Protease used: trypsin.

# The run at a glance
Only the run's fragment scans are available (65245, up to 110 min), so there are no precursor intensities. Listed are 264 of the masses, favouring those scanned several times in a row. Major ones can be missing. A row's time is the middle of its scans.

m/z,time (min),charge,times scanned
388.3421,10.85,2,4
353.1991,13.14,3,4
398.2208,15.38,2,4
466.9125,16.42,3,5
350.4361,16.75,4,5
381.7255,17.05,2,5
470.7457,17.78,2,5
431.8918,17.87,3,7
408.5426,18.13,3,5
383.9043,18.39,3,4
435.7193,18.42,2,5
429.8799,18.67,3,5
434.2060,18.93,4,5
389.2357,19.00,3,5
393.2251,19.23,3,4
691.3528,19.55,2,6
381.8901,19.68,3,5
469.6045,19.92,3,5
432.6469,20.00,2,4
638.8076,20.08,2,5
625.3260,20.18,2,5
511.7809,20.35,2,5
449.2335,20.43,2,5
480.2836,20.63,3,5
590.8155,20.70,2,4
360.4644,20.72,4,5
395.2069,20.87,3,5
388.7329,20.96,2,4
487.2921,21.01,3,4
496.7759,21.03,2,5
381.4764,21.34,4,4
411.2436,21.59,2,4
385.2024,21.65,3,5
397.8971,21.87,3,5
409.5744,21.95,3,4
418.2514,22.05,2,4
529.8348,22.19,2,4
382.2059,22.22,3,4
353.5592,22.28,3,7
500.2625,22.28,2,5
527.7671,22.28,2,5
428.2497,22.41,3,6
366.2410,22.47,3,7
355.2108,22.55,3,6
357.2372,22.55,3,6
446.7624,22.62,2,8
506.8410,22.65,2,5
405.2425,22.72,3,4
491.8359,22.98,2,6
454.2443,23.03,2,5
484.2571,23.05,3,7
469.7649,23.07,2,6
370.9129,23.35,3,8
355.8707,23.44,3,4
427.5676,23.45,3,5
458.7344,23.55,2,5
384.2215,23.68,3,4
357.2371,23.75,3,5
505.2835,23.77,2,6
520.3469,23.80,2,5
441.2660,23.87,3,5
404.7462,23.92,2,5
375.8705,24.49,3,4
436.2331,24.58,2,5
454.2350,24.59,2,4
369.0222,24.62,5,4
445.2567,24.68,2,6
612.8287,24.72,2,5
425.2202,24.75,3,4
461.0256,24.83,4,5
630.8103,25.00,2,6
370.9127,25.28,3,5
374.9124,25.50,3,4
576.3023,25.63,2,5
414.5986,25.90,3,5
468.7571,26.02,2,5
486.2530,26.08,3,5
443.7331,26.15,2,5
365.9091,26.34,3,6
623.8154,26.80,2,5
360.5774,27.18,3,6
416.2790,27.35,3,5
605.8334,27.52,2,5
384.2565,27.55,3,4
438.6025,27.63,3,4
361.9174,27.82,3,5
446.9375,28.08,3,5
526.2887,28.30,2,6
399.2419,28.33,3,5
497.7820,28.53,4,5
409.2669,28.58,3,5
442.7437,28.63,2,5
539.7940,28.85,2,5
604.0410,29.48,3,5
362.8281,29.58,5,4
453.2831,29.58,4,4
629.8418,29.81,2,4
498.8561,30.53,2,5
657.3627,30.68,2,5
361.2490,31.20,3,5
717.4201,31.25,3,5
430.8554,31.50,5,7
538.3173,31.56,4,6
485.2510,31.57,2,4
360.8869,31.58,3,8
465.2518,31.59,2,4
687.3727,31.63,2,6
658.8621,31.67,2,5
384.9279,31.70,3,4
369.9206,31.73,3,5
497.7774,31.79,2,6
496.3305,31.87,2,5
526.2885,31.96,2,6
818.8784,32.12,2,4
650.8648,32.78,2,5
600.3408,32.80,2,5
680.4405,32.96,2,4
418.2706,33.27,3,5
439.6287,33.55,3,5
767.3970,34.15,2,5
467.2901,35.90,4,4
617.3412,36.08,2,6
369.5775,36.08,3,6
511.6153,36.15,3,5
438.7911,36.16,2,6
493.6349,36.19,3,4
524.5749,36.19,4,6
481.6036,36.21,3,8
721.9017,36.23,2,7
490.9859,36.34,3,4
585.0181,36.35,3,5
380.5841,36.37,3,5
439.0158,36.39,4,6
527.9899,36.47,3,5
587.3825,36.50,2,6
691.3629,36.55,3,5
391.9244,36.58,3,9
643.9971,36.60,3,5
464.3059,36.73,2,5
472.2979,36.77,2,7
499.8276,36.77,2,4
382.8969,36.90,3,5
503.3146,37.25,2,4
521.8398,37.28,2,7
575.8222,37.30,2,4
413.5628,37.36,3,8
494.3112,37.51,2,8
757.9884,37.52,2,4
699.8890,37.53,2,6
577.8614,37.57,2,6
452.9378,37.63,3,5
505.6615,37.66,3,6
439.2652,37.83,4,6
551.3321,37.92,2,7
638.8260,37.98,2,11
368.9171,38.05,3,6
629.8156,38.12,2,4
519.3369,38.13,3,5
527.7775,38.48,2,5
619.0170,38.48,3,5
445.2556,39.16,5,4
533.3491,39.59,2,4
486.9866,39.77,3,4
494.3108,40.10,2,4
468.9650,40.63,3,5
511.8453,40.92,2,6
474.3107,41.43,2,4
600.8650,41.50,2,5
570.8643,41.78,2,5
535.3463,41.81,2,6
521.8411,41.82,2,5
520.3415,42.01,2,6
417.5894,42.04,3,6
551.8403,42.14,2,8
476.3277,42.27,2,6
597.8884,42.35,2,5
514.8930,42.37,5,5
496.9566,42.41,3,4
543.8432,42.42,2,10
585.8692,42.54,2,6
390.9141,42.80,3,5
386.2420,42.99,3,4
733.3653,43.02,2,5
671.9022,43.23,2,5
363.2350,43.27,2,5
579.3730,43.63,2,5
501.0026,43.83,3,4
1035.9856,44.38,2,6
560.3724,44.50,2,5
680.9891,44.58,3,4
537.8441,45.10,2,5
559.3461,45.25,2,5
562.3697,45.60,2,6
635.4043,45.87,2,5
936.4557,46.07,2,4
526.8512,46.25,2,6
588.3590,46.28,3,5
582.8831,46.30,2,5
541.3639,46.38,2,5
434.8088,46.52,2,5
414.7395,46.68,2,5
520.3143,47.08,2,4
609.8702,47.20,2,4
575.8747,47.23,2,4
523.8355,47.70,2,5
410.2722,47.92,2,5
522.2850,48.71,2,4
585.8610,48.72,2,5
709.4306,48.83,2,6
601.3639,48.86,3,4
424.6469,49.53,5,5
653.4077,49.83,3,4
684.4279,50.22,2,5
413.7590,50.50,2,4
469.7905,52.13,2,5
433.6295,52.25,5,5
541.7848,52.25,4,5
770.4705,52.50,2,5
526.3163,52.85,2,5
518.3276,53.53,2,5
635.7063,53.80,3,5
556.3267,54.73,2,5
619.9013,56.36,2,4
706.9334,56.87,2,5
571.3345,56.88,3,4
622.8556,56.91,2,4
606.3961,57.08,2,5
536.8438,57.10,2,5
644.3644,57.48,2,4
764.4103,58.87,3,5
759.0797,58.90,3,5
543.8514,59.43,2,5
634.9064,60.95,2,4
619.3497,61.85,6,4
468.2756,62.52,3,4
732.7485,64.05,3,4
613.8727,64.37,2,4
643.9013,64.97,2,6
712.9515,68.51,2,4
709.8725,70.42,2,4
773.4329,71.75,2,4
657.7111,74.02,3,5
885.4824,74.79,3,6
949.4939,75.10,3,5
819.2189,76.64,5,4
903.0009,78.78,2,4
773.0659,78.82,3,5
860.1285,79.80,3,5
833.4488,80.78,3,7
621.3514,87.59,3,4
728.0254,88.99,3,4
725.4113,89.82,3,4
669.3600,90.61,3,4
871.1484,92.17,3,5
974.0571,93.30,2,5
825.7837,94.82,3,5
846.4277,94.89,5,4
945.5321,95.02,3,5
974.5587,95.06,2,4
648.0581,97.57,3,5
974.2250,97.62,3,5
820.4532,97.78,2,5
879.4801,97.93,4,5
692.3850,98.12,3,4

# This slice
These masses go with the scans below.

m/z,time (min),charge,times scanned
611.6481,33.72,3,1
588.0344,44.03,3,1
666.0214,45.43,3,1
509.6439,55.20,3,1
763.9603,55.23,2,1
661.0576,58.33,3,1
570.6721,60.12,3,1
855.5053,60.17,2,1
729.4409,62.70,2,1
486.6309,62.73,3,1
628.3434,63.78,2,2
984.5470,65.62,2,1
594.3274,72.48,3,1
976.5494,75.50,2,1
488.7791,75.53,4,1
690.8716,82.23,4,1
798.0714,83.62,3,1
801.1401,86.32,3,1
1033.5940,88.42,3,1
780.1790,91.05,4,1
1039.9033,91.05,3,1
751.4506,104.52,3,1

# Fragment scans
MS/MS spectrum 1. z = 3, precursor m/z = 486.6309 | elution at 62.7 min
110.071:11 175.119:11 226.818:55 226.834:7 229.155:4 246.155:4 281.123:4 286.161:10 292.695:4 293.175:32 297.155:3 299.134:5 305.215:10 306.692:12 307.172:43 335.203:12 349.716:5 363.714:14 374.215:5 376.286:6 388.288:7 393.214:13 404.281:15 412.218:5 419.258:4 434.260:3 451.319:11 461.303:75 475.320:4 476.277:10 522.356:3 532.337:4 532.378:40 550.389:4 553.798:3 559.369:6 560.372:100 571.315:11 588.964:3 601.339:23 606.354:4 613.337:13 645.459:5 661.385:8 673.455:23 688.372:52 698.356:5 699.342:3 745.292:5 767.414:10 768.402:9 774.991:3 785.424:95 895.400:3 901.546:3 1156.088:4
Suggested sequence: [+304.2071]-VGVLPSNLQAR (confidence 0.99)
Peak annotations: [(175.119, "y1"), (246.155, "y2"), (281.123, "int PSN-H2O"), (299.134, "int PSN"), (305.215, "tag ion"), (374.215, "y3"), (376.286, "a1"), (393.214, "y7²⁺"), (404.281, "b1"), (412.218, "int LPSN"), (461.303, "b2"), (532.378, "a3"), (560.372, "b3"), (601.339, "y5"), (645.459, "a4"), (673.455, "b4"), (688.372, "y6"), (767.414, "y7-H2O"), (768.402, "y7-NH3"), (785.424, "y7")]

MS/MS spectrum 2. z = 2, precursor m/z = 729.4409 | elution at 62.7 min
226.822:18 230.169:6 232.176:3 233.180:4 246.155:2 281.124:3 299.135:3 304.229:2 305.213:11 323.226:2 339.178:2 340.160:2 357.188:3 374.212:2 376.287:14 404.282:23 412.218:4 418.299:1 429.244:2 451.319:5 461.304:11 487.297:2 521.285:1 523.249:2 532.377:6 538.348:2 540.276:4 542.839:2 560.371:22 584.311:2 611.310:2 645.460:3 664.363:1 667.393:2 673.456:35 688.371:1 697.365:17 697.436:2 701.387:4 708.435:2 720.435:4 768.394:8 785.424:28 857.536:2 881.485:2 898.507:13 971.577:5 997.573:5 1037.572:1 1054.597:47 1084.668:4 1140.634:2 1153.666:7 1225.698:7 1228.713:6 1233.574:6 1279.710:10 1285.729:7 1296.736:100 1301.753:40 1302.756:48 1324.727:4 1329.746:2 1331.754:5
Same neutral mass as scan 1, at another charge and at about the same time. Shared peaks include scan 1's b1, b2, b3, b4, y2, y3, y6 and y7.
Suggested sequence: [+304.2071]-VGVLPSNLQAR (confidence 0.99)
Peak annotations: [(246.155, "y2"), (281.124, "int PSN-H2O"), (299.135, "int PSN"), (305.213, "tag ion"), (357.188, "y3-NH3"), (374.212, "y3"), (376.287, "a1"), (404.282, "b1"), (412.218, "int LPSN"), (461.304, "b2"), (487.297, "y4"), (532.377, "a3"), (540.276, "int PSNLQ"), (560.371, "b3"), (584.311, "y5-NH3"), (611.310, "int PSNLQA"), (645.460, "a4"), (673.456, "b4"), (688.371, "y6"), (720.435, "precursor-H2O²⁺"), (768.394, "y7-NH3"), (785.424, "y7"), (857.536, "b6"), (881.485, "y8-NH3"), (898.507, "y8"), (971.577, "b7"), (997.573, "y9"), (1037.572, "y10-NH3"), (1054.597, "y10"), (1084.668, "b8")]

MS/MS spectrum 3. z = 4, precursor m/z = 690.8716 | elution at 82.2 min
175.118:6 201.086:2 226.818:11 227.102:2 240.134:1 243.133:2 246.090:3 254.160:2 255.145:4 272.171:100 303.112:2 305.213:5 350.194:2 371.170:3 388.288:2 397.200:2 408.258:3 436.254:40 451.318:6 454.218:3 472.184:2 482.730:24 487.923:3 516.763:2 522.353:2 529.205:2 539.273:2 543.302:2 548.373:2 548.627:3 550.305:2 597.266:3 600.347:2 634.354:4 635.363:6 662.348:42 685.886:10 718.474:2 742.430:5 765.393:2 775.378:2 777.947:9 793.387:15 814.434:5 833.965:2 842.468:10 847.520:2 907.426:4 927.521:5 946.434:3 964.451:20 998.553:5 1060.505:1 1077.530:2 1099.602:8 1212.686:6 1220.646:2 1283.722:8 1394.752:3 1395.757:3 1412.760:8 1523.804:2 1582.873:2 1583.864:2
Suggested sequence: [+304.2071]-MPEMNGLEALTAIK[+304.2071]EHDPR (confidence 0.65); else [+304.2071]-MPEMNGIEALTAIK[+304.2071]EHDPR (confidence 0.35)
Leucine and isoleucine cannot be told apart here.
Peak annotations for the leading candidate: [(175.118, "y1"), (201.086, "int EA"), (227.102, "int PE"), (243.133, "int LE"), (246.090, "int MN"), (254.160, "y2-H2O"), (255.145, "y2-NH3"), (272.171, "y2"), (303.112, "int MNG"), (305.213, "tag ion"), (408.258, "a1"), (436.254, "b1"), (472.184, "int PEMN"), (529.205, "int PEMNG"), (543.302, "y6²⁺"), (634.354, "a3"), (635.363, "y8²⁺"), (662.348, "b3"), (685.886, "y9²⁺"), (718.474, "int TAIK[+304.2071]"), (742.430, "y10²⁺"), (765.393, "a4"), (775.378, "b4-H2O"), (777.947, "y11²⁺"), (793.387, "b4"), (814.434, "int K[+304.2071]EHD"), (842.468, "y12²⁺"), (907.426, "b5"), (927.521, "y14²⁺"), (946.434, "b6-H2O"), (964.451, "b6"), (1060.505, "b7-NH3"), (1077.530, "b7")]

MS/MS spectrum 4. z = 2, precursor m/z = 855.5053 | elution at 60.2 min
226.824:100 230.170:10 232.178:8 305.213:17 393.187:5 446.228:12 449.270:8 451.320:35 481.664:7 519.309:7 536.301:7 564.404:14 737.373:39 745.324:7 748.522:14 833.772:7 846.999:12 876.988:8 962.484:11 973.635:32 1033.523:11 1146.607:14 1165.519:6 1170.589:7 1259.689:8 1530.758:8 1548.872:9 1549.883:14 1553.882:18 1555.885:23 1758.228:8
Suggested sequence: [+304.2071]-GSSSNPGAALLK[+304.2071] (confidence 0.99)
Peak annotations: [(305.213, "tag ion"), (449.270, "b2"), (451.320, "y1"), (536.301, "b3"), (564.404, "y2"), (737.373, "b5"), (748.522, "y4"), (846.999, "precursor-NH3²⁺"), (962.484, "b8"), (973.635, "y7"), (1033.523, "b9"), (1146.607, "b10"), (1259.689, "b11")]

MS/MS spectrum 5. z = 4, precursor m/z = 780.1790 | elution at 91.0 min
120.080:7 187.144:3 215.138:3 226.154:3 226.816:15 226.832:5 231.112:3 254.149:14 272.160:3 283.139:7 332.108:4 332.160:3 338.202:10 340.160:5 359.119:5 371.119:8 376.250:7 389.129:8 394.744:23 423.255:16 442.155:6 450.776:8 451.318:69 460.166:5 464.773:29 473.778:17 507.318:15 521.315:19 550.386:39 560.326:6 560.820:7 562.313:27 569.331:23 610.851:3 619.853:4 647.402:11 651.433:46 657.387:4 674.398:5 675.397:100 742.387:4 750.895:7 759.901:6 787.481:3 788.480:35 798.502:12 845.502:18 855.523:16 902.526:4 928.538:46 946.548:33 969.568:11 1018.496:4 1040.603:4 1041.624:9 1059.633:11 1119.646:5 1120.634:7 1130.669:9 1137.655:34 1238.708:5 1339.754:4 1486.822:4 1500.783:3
Suggested sequence: [+304.2071]-AEGILGTIAGDDTIFTTPANGFTVK[+304.2071] (confidence 0.99)
Peak annotations: [(120.080, "imm. F"), (187.144, "int TI-CO"), (215.138, "int TI"), (254.149, "int LGT-H2O"), (272.160, "int LGT"), (283.139, "int PAN"), (332.108, "int DDT"), (340.160, "int PANG"), (359.119, "int AGDD"), (376.250, "b1"), (389.129, "int GDDT"), (451.318, "y1"), (550.386, "y2"), (560.326, "y8-H2O²⁺"), (560.820, "y8-NH3²⁺"), (562.313, "b3"), (569.331, "y8²⁺"), (610.851, "y9-H2O²⁺"), (619.853, "y9²⁺"), (647.402, "a4"), (651.433, "y3"), (657.387, "b4-H2O"), (675.397, "b4"), (788.480, "b5"), (798.502, "y4"), (845.502, "b6"), (855.523, "y5"), (928.538, "b7-H2O"), (946.548, "b7"), (969.568, "y6"), (1040.603, "y7"), (1041.624, "b8-H2O"), (1059.633, "b8"), (1119.646, "y8-H2O"), (1120.634, "y8-NH3"), (1130.669, "b9"), (1137.655, "y8"), (1238.708, "y9"), (1339.754, "y10"), (1486.822, "y11"), (1500.783, "b13-H2O")]

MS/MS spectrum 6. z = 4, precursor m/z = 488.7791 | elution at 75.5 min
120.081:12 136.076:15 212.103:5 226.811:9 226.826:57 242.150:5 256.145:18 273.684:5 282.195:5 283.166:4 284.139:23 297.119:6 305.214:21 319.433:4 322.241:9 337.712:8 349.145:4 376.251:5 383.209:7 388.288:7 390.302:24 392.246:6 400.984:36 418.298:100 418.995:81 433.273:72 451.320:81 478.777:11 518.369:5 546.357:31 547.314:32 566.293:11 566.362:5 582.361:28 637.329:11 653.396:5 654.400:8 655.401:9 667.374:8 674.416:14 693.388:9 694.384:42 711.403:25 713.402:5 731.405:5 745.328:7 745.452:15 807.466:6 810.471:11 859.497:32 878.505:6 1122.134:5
Suggested sequence: [+304.2071]-QLQANPWVEMK[+304.2071] (confidence 0.99)
Peak annotations: [(212.103, "int NP"), (242.150, "int LQ"), (256.145, "int PW-CO"), (284.139, "int PW"), (305.214, "tag ion"), (383.209, "int PWV"), (433.273, "b1"), (451.320, "y1"), (546.357, "b2"), (582.361, "y2"), (674.416, "b3"), (693.388, "y3-H2O"), (711.403, "y3"), (745.452, "b4"), (810.471, "y4"), (859.497, "b5")]

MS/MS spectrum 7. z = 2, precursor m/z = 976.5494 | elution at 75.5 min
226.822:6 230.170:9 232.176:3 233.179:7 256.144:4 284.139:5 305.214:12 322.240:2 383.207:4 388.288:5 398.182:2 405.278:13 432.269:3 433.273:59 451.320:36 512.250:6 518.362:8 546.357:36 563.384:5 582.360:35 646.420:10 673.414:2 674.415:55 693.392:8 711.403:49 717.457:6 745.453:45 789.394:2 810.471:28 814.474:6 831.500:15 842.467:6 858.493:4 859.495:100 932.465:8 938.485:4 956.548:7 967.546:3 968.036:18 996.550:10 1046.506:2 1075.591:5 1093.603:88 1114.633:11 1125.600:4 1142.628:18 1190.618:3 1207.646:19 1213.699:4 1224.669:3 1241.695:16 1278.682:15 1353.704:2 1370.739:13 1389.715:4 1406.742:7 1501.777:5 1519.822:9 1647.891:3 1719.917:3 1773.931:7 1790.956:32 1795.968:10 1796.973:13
Same neutral mass as scan 6, in a different charge state and at about the same time. The peaks in common include that scan's b2, b3, b4, b5, y1, y2, y3 and y4.
Suggested sequence: [+304.2071]-QLQANPWVEMK[+304.2071] (confidence 0.99)
Peak annotations: [(256.144, "int PW-CO"), (284.139, "int PW"), (305.214, "tag ion"), (383.207, "int PWV"), (398.182, "int NPW"), (405.278, "a1"), (433.273, "b1"), (451.320, "y1"), (512.250, "int PWVE"), (518.362, "a2"), (546.357, "b2"), (582.360, "y2"), (646.420, "a3"), (674.415, "b3"), (693.392, "y3-H2O"), (711.403, "y3"), (717.457, "a4"), (745.453, "b4"), (810.471, "y4"), (831.500, "a5"), (842.467, "b5-NH3"), (859.495, "b5"), (956.548, "b6"), (967.546, "precursor-H2O²⁺"), (968.036, "precursor-NH3²⁺"), (996.550, "y5"), (1075.591, "y6-H2O"), (1093.603, "y6"), (1114.633, "a7"), (1125.600, "b7-NH3"), (1142.628, "b7"), (1190.618, "y7-NH3"), (1207.646, "y7"), (1213.699, "a8"), (1224.669, "b8-NH3"), (1241.695, "b8"), (1278.682, "y8"), (1353.704, "b9-NH3"), (1370.739, "b9"), (1389.715, "y9-NH3"), (1406.742, "y9"), (1501.777, "b10"), (1519.822, "y10")]

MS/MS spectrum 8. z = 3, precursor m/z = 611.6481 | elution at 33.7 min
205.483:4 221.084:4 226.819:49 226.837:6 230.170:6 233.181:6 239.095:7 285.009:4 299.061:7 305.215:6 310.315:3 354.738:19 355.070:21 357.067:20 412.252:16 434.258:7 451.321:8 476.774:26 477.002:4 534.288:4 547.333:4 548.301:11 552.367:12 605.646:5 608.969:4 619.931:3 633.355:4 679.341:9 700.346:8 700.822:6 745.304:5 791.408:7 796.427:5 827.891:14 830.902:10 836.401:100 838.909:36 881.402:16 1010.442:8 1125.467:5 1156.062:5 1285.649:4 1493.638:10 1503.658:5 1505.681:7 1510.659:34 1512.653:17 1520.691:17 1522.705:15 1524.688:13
Suggested sequence: [+304.2071]-ENMSDEDRTK[+304.2071] (confidence 0.99)
Peak annotations: [(305.215, "tag ion"), (354.738, "y3²⁺"), (412.252, "y4²⁺"), (434.258, "b1"), (451.321, "y1"), (476.774, "y5²⁺"), (534.288, "y6²⁺"), (548.301, "b2"), (552.367, "y2"), (605.646, "precursor-H2O³⁺"), (679.341, "b3"), (700.346, "y9²⁺"), (881.402, "b5"), (1010.442, "b6"), (1125.467, "b7"), (1285.649, "y8")]

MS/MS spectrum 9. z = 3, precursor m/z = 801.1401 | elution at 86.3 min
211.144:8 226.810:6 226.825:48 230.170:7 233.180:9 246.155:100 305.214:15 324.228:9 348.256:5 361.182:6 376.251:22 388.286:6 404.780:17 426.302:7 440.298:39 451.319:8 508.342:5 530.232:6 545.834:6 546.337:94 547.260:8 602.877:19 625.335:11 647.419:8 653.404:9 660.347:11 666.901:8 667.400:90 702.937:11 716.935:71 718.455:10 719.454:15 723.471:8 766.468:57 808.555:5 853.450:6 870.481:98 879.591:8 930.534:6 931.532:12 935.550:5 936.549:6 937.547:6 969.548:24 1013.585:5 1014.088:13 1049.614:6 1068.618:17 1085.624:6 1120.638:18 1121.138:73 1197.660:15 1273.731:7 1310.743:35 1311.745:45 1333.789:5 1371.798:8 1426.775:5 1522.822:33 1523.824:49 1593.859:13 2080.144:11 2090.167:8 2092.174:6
Suggested sequence: [+304.2071]-AK[+304.2071]APDIEVVPLIWDAR (confidence 0.99)
Peak annotations: [(211.144, "int PL"), (246.155, "y2"), (305.214, "tag ion"), (324.228, "int PLI"), (348.256, "a1"), (361.182, "y3"), (376.251, "b1"), (404.780, "b2²⁺"), (440.298, "b3²⁺"), (530.232, "y4-NH3"), (546.337, "b5²⁺"), (547.260, "y4"), (602.877, "b6²⁺"), (625.335, "int PLIWD"), (660.347, "y5"), (667.400, "b7²⁺"), (716.935, "b8²⁺"), (766.468, "b9²⁺"), (808.555, "b2"), (853.450, "y7-NH3"), (870.481, "y7"), (879.591, "b3"), (969.548, "y8"), (1013.585, "y15²⁺"), (1068.618, "y9"), (1197.660, "y10"), (1310.743, "y11"), (1311.745, "y11 13C"), (1333.789, "b7"), (1522.822, "y13"), (1523.824, "y13 13C"), (1593.859, "y14")]

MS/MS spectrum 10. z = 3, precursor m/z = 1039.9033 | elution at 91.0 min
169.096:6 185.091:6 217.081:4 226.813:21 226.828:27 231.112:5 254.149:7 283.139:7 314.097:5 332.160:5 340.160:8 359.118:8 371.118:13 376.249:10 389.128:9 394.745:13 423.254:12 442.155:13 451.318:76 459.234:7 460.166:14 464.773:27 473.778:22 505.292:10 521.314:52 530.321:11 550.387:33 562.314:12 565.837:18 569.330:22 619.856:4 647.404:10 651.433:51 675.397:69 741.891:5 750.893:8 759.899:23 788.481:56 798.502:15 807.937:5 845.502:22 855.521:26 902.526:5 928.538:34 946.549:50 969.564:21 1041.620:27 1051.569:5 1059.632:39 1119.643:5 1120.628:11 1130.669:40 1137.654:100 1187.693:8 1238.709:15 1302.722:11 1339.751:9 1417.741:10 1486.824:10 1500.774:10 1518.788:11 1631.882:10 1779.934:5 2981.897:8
The same neutral mass as scan 5, at another charge and at about the same time. Recurring here: that scan's y5, y6, y8, y8²⁺, y9, y9²⁺, y10 and y11.
Suggested sequence: [+304.2071]-AEGILGTIAGDDTIFTTPANGFTVK[+304.2071] (confidence 0.99)
Peak annotations: [(169.096, "int PA"), (217.081, "int DT"), (283.139, "int PAN"), (340.160, "int PANG"), (359.118, "int AGDD"), (376.249, "b1"), (389.128, "int GDDT"), (451.318, "y1"), (505.292, "b2"), (550.387, "y2"), (562.314, "b3"), (569.330, "y8²⁺"), (619.856, "y9²⁺"), (647.404, "a4"), (651.433, "y3"), (675.397, "b4"), (788.481, "b5"), (798.502, "y4"), (845.502, "b6"), (855.521, "y5"), (928.538, "b7-H2O"), (946.549, "b7"), (969.564, "y6"), (1041.620, "b8-H2O"), (1059.632, "b8"), (1119.643, "y8-H2O"), (1120.628, "y8-NH3"), (1130.669, "b9"), (1137.654, "y8"), (1187.693, "b10"), (1238.709, "y9"), (1302.722, "b11"), (1339.751, "y10"), (1417.741, "b12"), (1486.824, "y11"), (1500.774, "b13-H2O"), (1518.788, "b13"), (1631.882, "b14")]

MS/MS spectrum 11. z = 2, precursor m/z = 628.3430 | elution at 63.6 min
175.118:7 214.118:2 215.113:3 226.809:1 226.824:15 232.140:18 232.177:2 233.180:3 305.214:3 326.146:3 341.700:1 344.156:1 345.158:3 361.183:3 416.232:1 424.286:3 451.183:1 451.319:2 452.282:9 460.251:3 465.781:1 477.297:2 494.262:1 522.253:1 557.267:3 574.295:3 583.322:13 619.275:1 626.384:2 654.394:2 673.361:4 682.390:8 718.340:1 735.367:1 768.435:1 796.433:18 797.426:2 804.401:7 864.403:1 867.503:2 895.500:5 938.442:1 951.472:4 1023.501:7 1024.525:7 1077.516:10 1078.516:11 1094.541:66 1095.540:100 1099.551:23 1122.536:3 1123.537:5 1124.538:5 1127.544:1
Suggested sequence: [+304.2071]-FMVNVEGR (confidence 0.99)
Peak annotations: [(175.118, "y1"), (215.113, "y2-NH3"), (232.140, "y2"), (305.214, "tag ion"), (344.156, "y3-NH3"), (345.158, "int MVN"), (361.183, "y3"), (424.286, "a1"), (452.282, "b1"), (460.251, "y4"), (557.267, "y5-NH3"), (574.295, "y5"), (583.322, "b2"), (654.394, "a3"), (673.361, "y6"), (682.390, "b3"), (768.435, "a4"), (796.433, "b4"), (804.401, "y7"), (867.503, "a5"), (895.500, "b5")]

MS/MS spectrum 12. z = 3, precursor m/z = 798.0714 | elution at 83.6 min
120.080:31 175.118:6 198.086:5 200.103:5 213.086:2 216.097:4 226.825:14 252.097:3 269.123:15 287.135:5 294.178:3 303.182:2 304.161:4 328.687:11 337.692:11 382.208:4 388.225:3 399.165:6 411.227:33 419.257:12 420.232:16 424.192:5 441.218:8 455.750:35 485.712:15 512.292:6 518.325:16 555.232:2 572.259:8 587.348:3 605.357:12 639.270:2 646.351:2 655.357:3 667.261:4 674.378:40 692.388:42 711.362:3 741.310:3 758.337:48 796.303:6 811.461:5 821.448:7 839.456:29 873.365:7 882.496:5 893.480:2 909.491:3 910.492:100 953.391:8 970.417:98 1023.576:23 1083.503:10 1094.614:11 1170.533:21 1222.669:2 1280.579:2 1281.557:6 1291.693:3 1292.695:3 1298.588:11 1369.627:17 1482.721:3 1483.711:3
Suggested sequence: [+304.2071]-NVSSFAIAQSIPDWMHER (confidence 0.99)
Peak annotations: [(120.080, "imm. F"), (175.118, "y1"), (198.086, "int QS-H2O"), (200.103, "int AQ"), (213.086, "int PD"), (216.097, "int QS"), (287.135, "y2-NH3"), (304.161, "y2"), (399.165, "int PDW"), (419.257, "b1"), (424.192, "y3-NH3"), (441.218, "y3"), (485.712, "y7²⁺"), (518.325, "b2"), (555.232, "y4-NH3"), (572.259, "y4"), (587.348, "b3-H2O"), (605.357, "b3"), (667.261, "int PDWMH"), (674.378, "b4-H2O"), (692.388, "b4"), (741.310, "y5-NH3"), (758.337, "y5"), (796.303, "int PDWMHE"), (811.461, "a5"), (821.448, "b5-H2O"), (839.456, "b5"), (873.365, "y6"), (882.496, "a6"), (910.492, "b6"), (953.391, "y7-NH3"), (970.417, "y7"), (1023.576, "b7"), (1083.503, "y8"), (1094.614, "b8"), (1170.533, "y9"), (1222.669, "b9"), (1280.579, "y10-H2O"), (1281.557, "y10-NH3"), (1291.693, "b10-H2O"), (1292.695, "b10-H2O 13C"), (1298.588, "y10"), (1369.627, "y11"), (1482.721, "y12")]

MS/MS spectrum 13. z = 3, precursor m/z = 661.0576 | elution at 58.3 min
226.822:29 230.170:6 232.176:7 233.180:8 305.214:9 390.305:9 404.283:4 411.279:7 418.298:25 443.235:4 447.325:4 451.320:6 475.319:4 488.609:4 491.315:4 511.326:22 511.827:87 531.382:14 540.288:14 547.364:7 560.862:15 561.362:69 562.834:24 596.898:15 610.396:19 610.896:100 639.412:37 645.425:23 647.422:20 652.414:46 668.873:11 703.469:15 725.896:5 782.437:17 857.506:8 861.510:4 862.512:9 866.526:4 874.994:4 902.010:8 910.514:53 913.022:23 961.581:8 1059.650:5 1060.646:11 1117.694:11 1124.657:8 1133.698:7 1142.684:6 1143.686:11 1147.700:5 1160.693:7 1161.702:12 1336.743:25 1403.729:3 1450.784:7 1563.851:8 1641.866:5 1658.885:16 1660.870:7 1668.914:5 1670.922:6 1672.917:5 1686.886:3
Suggested sequence: [+304.2071]-ILNPDSSETLK[+304.2071]R (confidence 0.90)
Peak annotations: [(305.214, "tag ion"), (390.305, "a1"), (411.279, "y4²⁺"), (418.298, "b1"), (531.382, "b2"), (562.834, "y7²⁺"), (645.425, "b3"), (668.873, "y9²⁺"), (725.896, "y10²⁺"), (782.437, "y11²⁺"), (857.506, "b5"), (1124.657, "y7"), (1336.743, "y9"), (1450.784, "y10")]

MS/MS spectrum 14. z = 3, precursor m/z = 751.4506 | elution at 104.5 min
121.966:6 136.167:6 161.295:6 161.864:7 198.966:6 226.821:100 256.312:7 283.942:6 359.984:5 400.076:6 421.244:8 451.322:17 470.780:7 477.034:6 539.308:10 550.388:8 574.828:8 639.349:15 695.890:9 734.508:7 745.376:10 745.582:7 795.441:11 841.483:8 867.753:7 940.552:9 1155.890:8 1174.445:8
Suggested sequence: [+304.2071]-GIHTQVHAELQALVK[+304.2071] (confidence 0.99)
Peak annotations: [(421.244, "b5²⁺"), (451.322, "y1"), (470.780, "b6²⁺"), (539.308, "b7²⁺"), (550.388, "y2"), (574.828, "b8²⁺"), (639.349, "b9²⁺"), (695.890, "b10²⁺"), (734.508, "y4"), (795.441, "b12²⁺"), (841.483, "b5"), (940.552, "b6")]

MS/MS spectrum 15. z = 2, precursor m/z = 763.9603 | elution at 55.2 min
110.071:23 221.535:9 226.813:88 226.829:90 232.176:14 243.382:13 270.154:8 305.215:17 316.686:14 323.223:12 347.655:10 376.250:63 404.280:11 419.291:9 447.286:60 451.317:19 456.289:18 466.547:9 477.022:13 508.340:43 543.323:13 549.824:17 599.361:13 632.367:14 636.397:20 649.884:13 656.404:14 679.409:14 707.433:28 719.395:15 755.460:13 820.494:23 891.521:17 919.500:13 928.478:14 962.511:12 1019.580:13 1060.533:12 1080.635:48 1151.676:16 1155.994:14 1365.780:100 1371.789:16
Suggested sequence: [+304.2071]-AAPYLAQGK[+304.2071] (confidence 0.99)
Peak annotations: [(305.215, "tag ion"), (376.250, "b1"), (419.291, "a2"), (447.286, "b2"), (451.317, "y1"), (508.340, "y2"), (636.397, "y3"), (707.433, "y4"), (891.521, "b6"), (1019.580, "b7"), (1080.635, "y7"), (1151.676, "y8")]

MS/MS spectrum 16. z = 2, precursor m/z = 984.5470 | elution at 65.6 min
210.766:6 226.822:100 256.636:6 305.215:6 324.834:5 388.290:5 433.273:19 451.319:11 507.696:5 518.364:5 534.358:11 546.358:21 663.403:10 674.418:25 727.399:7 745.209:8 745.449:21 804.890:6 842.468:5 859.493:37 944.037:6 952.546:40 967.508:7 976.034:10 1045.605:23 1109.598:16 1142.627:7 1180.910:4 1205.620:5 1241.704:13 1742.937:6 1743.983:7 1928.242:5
Against scan 6, the neutral mass is about 15.99 Da heavier. Recurring here: that scan's b1, b2, b3, b4, b5 and y1. Shifted by that mass: that scan's y3 to 727.399.
Suggested sequence: [+304.2071]-QLQANPWVEM[+15.9949]K[+304.2071] (confidence 0.99)
Peak annotations: [(305.215, "tag ion"), (433.273, "b1"), (451.319, "y1"), (518.364, "a2"), (534.358, "y2-CH4SO"), (546.358, "b2"), (663.403, "y3-CH4SO"), (674.418, "b3"), (727.399, "y3"), (745.449, "b4"), (842.468, "b5-NH3"), (859.493, "b5"), (952.546, "precursor-CH4SO²⁺"), (976.034, "precursor-NH3²⁺"), (1045.605, "y6-CH4SO"), (1109.598, "y6"), (1142.627, "b7"), (1205.620, "y7-H2O"), (1241.704, "b8")]

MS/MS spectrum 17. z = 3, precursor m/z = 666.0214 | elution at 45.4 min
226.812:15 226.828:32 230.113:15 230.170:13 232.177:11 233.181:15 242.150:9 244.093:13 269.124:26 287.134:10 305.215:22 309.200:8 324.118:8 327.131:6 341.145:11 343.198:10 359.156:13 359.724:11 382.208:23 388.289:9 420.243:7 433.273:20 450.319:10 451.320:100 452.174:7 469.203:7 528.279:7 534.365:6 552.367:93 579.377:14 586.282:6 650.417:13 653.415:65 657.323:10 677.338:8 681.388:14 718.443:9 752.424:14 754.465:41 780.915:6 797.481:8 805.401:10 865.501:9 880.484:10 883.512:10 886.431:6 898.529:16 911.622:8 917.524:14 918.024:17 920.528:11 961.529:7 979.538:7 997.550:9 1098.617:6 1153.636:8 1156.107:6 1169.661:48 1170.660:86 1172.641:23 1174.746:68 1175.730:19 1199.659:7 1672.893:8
Suggested sequence: NATLQETQINETTTK[+304.2071] (confidence 0.99)
Peak annotations: [(269.124, "b3-H2O"), (287.134, "b3"), (305.215, "tag ion"), (341.145, "int QET-H2O"), (343.198, "int TLQ"), (359.156, "int QET"), (382.208, "b4-H2O"), (451.320, "y1"), (528.279, "b5"), (534.365, "y2-H2O"), (552.367, "y2"), (653.415, "y3"), (657.323, "b6"), (754.465, "y4"), (865.501, "y5-H2O"), (883.512, "y5"), (886.431, "b8"), (979.538, "y6-H2O"), (997.550, "y6")]

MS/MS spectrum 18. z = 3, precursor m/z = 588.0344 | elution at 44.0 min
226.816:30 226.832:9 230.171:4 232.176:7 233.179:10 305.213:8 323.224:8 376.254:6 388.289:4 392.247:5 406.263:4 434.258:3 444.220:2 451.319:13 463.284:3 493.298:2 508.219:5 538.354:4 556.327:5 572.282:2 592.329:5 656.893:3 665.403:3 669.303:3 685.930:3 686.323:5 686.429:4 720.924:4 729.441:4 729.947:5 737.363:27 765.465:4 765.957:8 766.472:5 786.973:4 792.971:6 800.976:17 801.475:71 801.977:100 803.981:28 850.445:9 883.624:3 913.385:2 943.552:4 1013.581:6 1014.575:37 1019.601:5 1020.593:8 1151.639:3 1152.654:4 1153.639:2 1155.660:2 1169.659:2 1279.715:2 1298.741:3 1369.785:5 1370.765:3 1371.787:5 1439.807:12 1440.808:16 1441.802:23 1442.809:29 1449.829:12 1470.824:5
Suggested sequence: [+304.2071]-SAESSLK[+304.2071]K[+304.2071] (confidence 0.90)
Peak annotations: [(305.213, "tag ion"), (392.247, "b1"), (451.319, "y1"), (463.284, "b2"), (592.329, "b3"), (685.930, "y7²⁺"), (686.429, "y7²⁺ 13C"), (883.624, "y2")]

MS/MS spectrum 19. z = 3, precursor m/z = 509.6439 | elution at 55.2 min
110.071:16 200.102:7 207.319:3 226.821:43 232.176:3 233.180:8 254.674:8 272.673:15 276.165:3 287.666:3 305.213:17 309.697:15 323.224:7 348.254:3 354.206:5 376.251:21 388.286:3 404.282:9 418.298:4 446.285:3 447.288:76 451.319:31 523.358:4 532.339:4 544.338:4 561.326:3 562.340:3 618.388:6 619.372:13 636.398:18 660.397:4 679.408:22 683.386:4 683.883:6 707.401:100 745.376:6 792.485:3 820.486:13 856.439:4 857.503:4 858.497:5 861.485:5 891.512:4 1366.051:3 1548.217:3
The same neutral mass as scan 15, in a different charge state and at about the same time. Recurring here: that scan's b1, b2, y1 and y3.
Suggested sequence: [+304.2071]-AAPYLAQGK[+304.2071] (confidence 0.99)
Peak annotations: [(200.102, "int AQ"), (254.674, "y2²⁺"), (305.213, "tag ion"), (348.254, "a1"), (376.251, "b1"), (447.288, "b2"), (451.319, "y1"), (544.338, "b3"), (618.388, "y3-H2O"), (619.372, "y3-NH3"), (636.398, "y3"), (679.408, "a4"), (707.401, "b4"), (820.486, "b5")]

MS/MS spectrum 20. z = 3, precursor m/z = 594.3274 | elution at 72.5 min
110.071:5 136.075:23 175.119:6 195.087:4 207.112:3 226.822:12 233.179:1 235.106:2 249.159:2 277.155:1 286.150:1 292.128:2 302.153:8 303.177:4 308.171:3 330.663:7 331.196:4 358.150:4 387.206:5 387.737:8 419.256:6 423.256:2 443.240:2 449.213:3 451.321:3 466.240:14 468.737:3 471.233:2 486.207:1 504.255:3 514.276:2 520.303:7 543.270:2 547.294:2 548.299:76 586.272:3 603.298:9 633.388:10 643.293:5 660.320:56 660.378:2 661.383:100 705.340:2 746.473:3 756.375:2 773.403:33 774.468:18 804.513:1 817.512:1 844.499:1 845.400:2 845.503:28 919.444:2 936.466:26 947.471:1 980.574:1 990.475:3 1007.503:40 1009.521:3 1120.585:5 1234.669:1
Suggested sequence: [+304.2071]-GGELIAYLGHYQR (confidence 0.99)
Peak annotations: [(110.071, "imm. H"), (136.075, "imm. Y"), (175.119, "y1"), (195.087, "int GH"), (207.112, "int AY-CO"), (235.106, "int AY"), (249.159, "int YL-CO"), (277.155, "int YL"), (286.150, "y2-NH3"), (292.128, "int YQ"), (302.153, "y4²⁺"), (303.177, "y2"), (308.171, "int LGH"), (330.663, "y5²⁺"), (358.150, "int GHY"), (387.206, "y6²⁺"), (419.256, "b2"), (449.213, "y3-NH3"), (466.240, "y3"), (468.737, "y7²⁺"), (471.233, "int YLGH"), (486.207, "int GHYQ"), (504.255, "y8²⁺"), (520.303, "a3"), (548.299, "b3"), (586.272, "y4-NH3"), (603.298, "y4"), (633.388, "a4"), (643.293, "y5-NH3"), (660.320, "y5"), (661.383, "b4"), (746.473, "a5"), (756.375, "y6-NH3"), (773.403, "y6"), (774.468, "b5"), (817.512, "a6"), (845.503, "b6"), (919.444, "y7-NH3"), (936.466, "y7"), (990.475, "y8-NH3"), (1007.503, "y8"), (1120.585, "y9")]

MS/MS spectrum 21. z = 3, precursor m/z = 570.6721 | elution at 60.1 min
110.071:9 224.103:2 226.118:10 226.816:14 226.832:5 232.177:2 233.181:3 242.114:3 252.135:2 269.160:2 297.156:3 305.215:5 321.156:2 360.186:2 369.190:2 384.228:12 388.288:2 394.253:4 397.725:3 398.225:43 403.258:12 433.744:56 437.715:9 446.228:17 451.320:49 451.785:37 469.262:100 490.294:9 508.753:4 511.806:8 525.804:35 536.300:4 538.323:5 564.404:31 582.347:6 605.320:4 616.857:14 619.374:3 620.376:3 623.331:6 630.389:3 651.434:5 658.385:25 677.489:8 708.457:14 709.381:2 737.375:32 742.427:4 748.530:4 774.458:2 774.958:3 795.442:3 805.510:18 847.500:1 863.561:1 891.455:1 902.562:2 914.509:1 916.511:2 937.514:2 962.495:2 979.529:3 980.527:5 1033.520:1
Same neutral mass as scan 4, at another charge and at about the same time. Shared peaks include scan 4's b3, b5, b8, b9, y1, y2 and y4.
Suggested sequence: [+304.2071]-GSSSNPGAALLK[+304.2071] (confidence 0.99)
Peak annotations: [(226.118, "int PGA"), (297.156, "int PGAA"), (305.215, "tag ion"), (451.320, "y1"), (536.300, "b3"), (564.404, "y2"), (605.320, "b4-H2O"), (623.331, "b4"), (677.489, "y3"), (709.381, "a5"), (737.375, "b5"), (748.530, "y4"), (891.455, "b7"), (962.495, "b8"), (1033.520, "b9")]

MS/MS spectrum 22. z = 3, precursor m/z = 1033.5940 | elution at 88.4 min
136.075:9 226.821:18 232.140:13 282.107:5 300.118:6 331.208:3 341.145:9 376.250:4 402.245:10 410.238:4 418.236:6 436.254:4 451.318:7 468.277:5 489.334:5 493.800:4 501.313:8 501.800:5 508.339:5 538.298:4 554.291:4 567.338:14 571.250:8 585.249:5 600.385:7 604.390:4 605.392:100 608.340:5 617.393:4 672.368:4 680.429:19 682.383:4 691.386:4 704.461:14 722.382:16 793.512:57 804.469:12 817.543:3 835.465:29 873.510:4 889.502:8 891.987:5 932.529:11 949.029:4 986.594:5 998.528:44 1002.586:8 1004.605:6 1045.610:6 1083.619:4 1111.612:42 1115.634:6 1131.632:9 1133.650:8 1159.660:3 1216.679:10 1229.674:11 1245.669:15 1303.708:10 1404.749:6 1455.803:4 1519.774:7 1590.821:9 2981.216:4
Suggested sequence: [+304.2071]-AIQQQIENP[+15.9949]LAQQILSGELVPGK[+304.2071] (confidence 0.55); else none of these (confidence 0.45)
Peak annotations: [(376.250, "b1"), (451.318, "y1"), (489.334, "b2"), (508.339, "y2"), (554.291, "int P[+15.9949]LAQQ"), (605.392, "y3"), (617.393, "b3"), (704.461, "y4"), (817.543, "y5"), (873.510, "b5"), (986.594, "b6"), (1115.634, "b7"), (1229.674, "b8"), (1455.803, "b10")]

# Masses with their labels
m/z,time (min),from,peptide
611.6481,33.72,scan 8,[+304.2071]-ENMSDEDRTK[+304.2071]
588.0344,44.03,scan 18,[+304.2071]-SAESSLK[+304.2071]K[+304.2071]
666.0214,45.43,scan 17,NATLQETQINETTTK[+304.2071]
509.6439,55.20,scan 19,[+304.2071]-AAPYLAQGK[+304.2071]
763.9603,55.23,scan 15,[+304.2071]-AAPYLAQGK[+304.2071]
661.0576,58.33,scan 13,[+304.2071]-ILNPDSSETLK[+304.2071]R
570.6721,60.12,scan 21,[+304.2071]-GSSSNPGAALLK[+304.2071]
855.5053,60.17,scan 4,[+304.2071]-GSSSNPGAALLK[+304.2071]
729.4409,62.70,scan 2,[+304.2071]-VGVLPSNLQAR
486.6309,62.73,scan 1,[+304.2071]-VGVLPSNLQAR
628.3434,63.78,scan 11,[+304.2071]-FMVNVEGR
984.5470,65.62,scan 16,[+304.2071]-QLQANPWVEM[+15.9949]K[+304.2071]
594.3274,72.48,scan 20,[+304.2071]-GGELIAYLGHYQR
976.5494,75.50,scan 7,[+304.2071]-QLQANPWVEMK[+304.2071]
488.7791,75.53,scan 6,[+304.2071]-QLQANPWVEMK[+304.2071]
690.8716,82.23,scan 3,[+304.2071]-MPEMNGLEALTAIK[+304.2071]EHDPR (I or L uncertain)
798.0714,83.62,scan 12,[+304.2071]-NVSSFAIAQSIPDWMHER
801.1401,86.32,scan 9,[+304.2071]-AK[+304.2071]APDIEVVPLIWDAR
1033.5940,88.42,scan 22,[+304.2071]-AIQQQIENP[+15.9949]LAQQILSGELVPGK[+304.2071] (uncertain)
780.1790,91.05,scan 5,[+304.2071]-AEGILGTIAGDDTIFTTPANGFTVK[+304.2071]
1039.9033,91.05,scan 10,[+304.2071]-AEGILGTIAGDDTIFTTPANGFTVK[+304.2071]
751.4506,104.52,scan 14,[+304.2071]-GIHTQVHAELQALVK[+304.2071]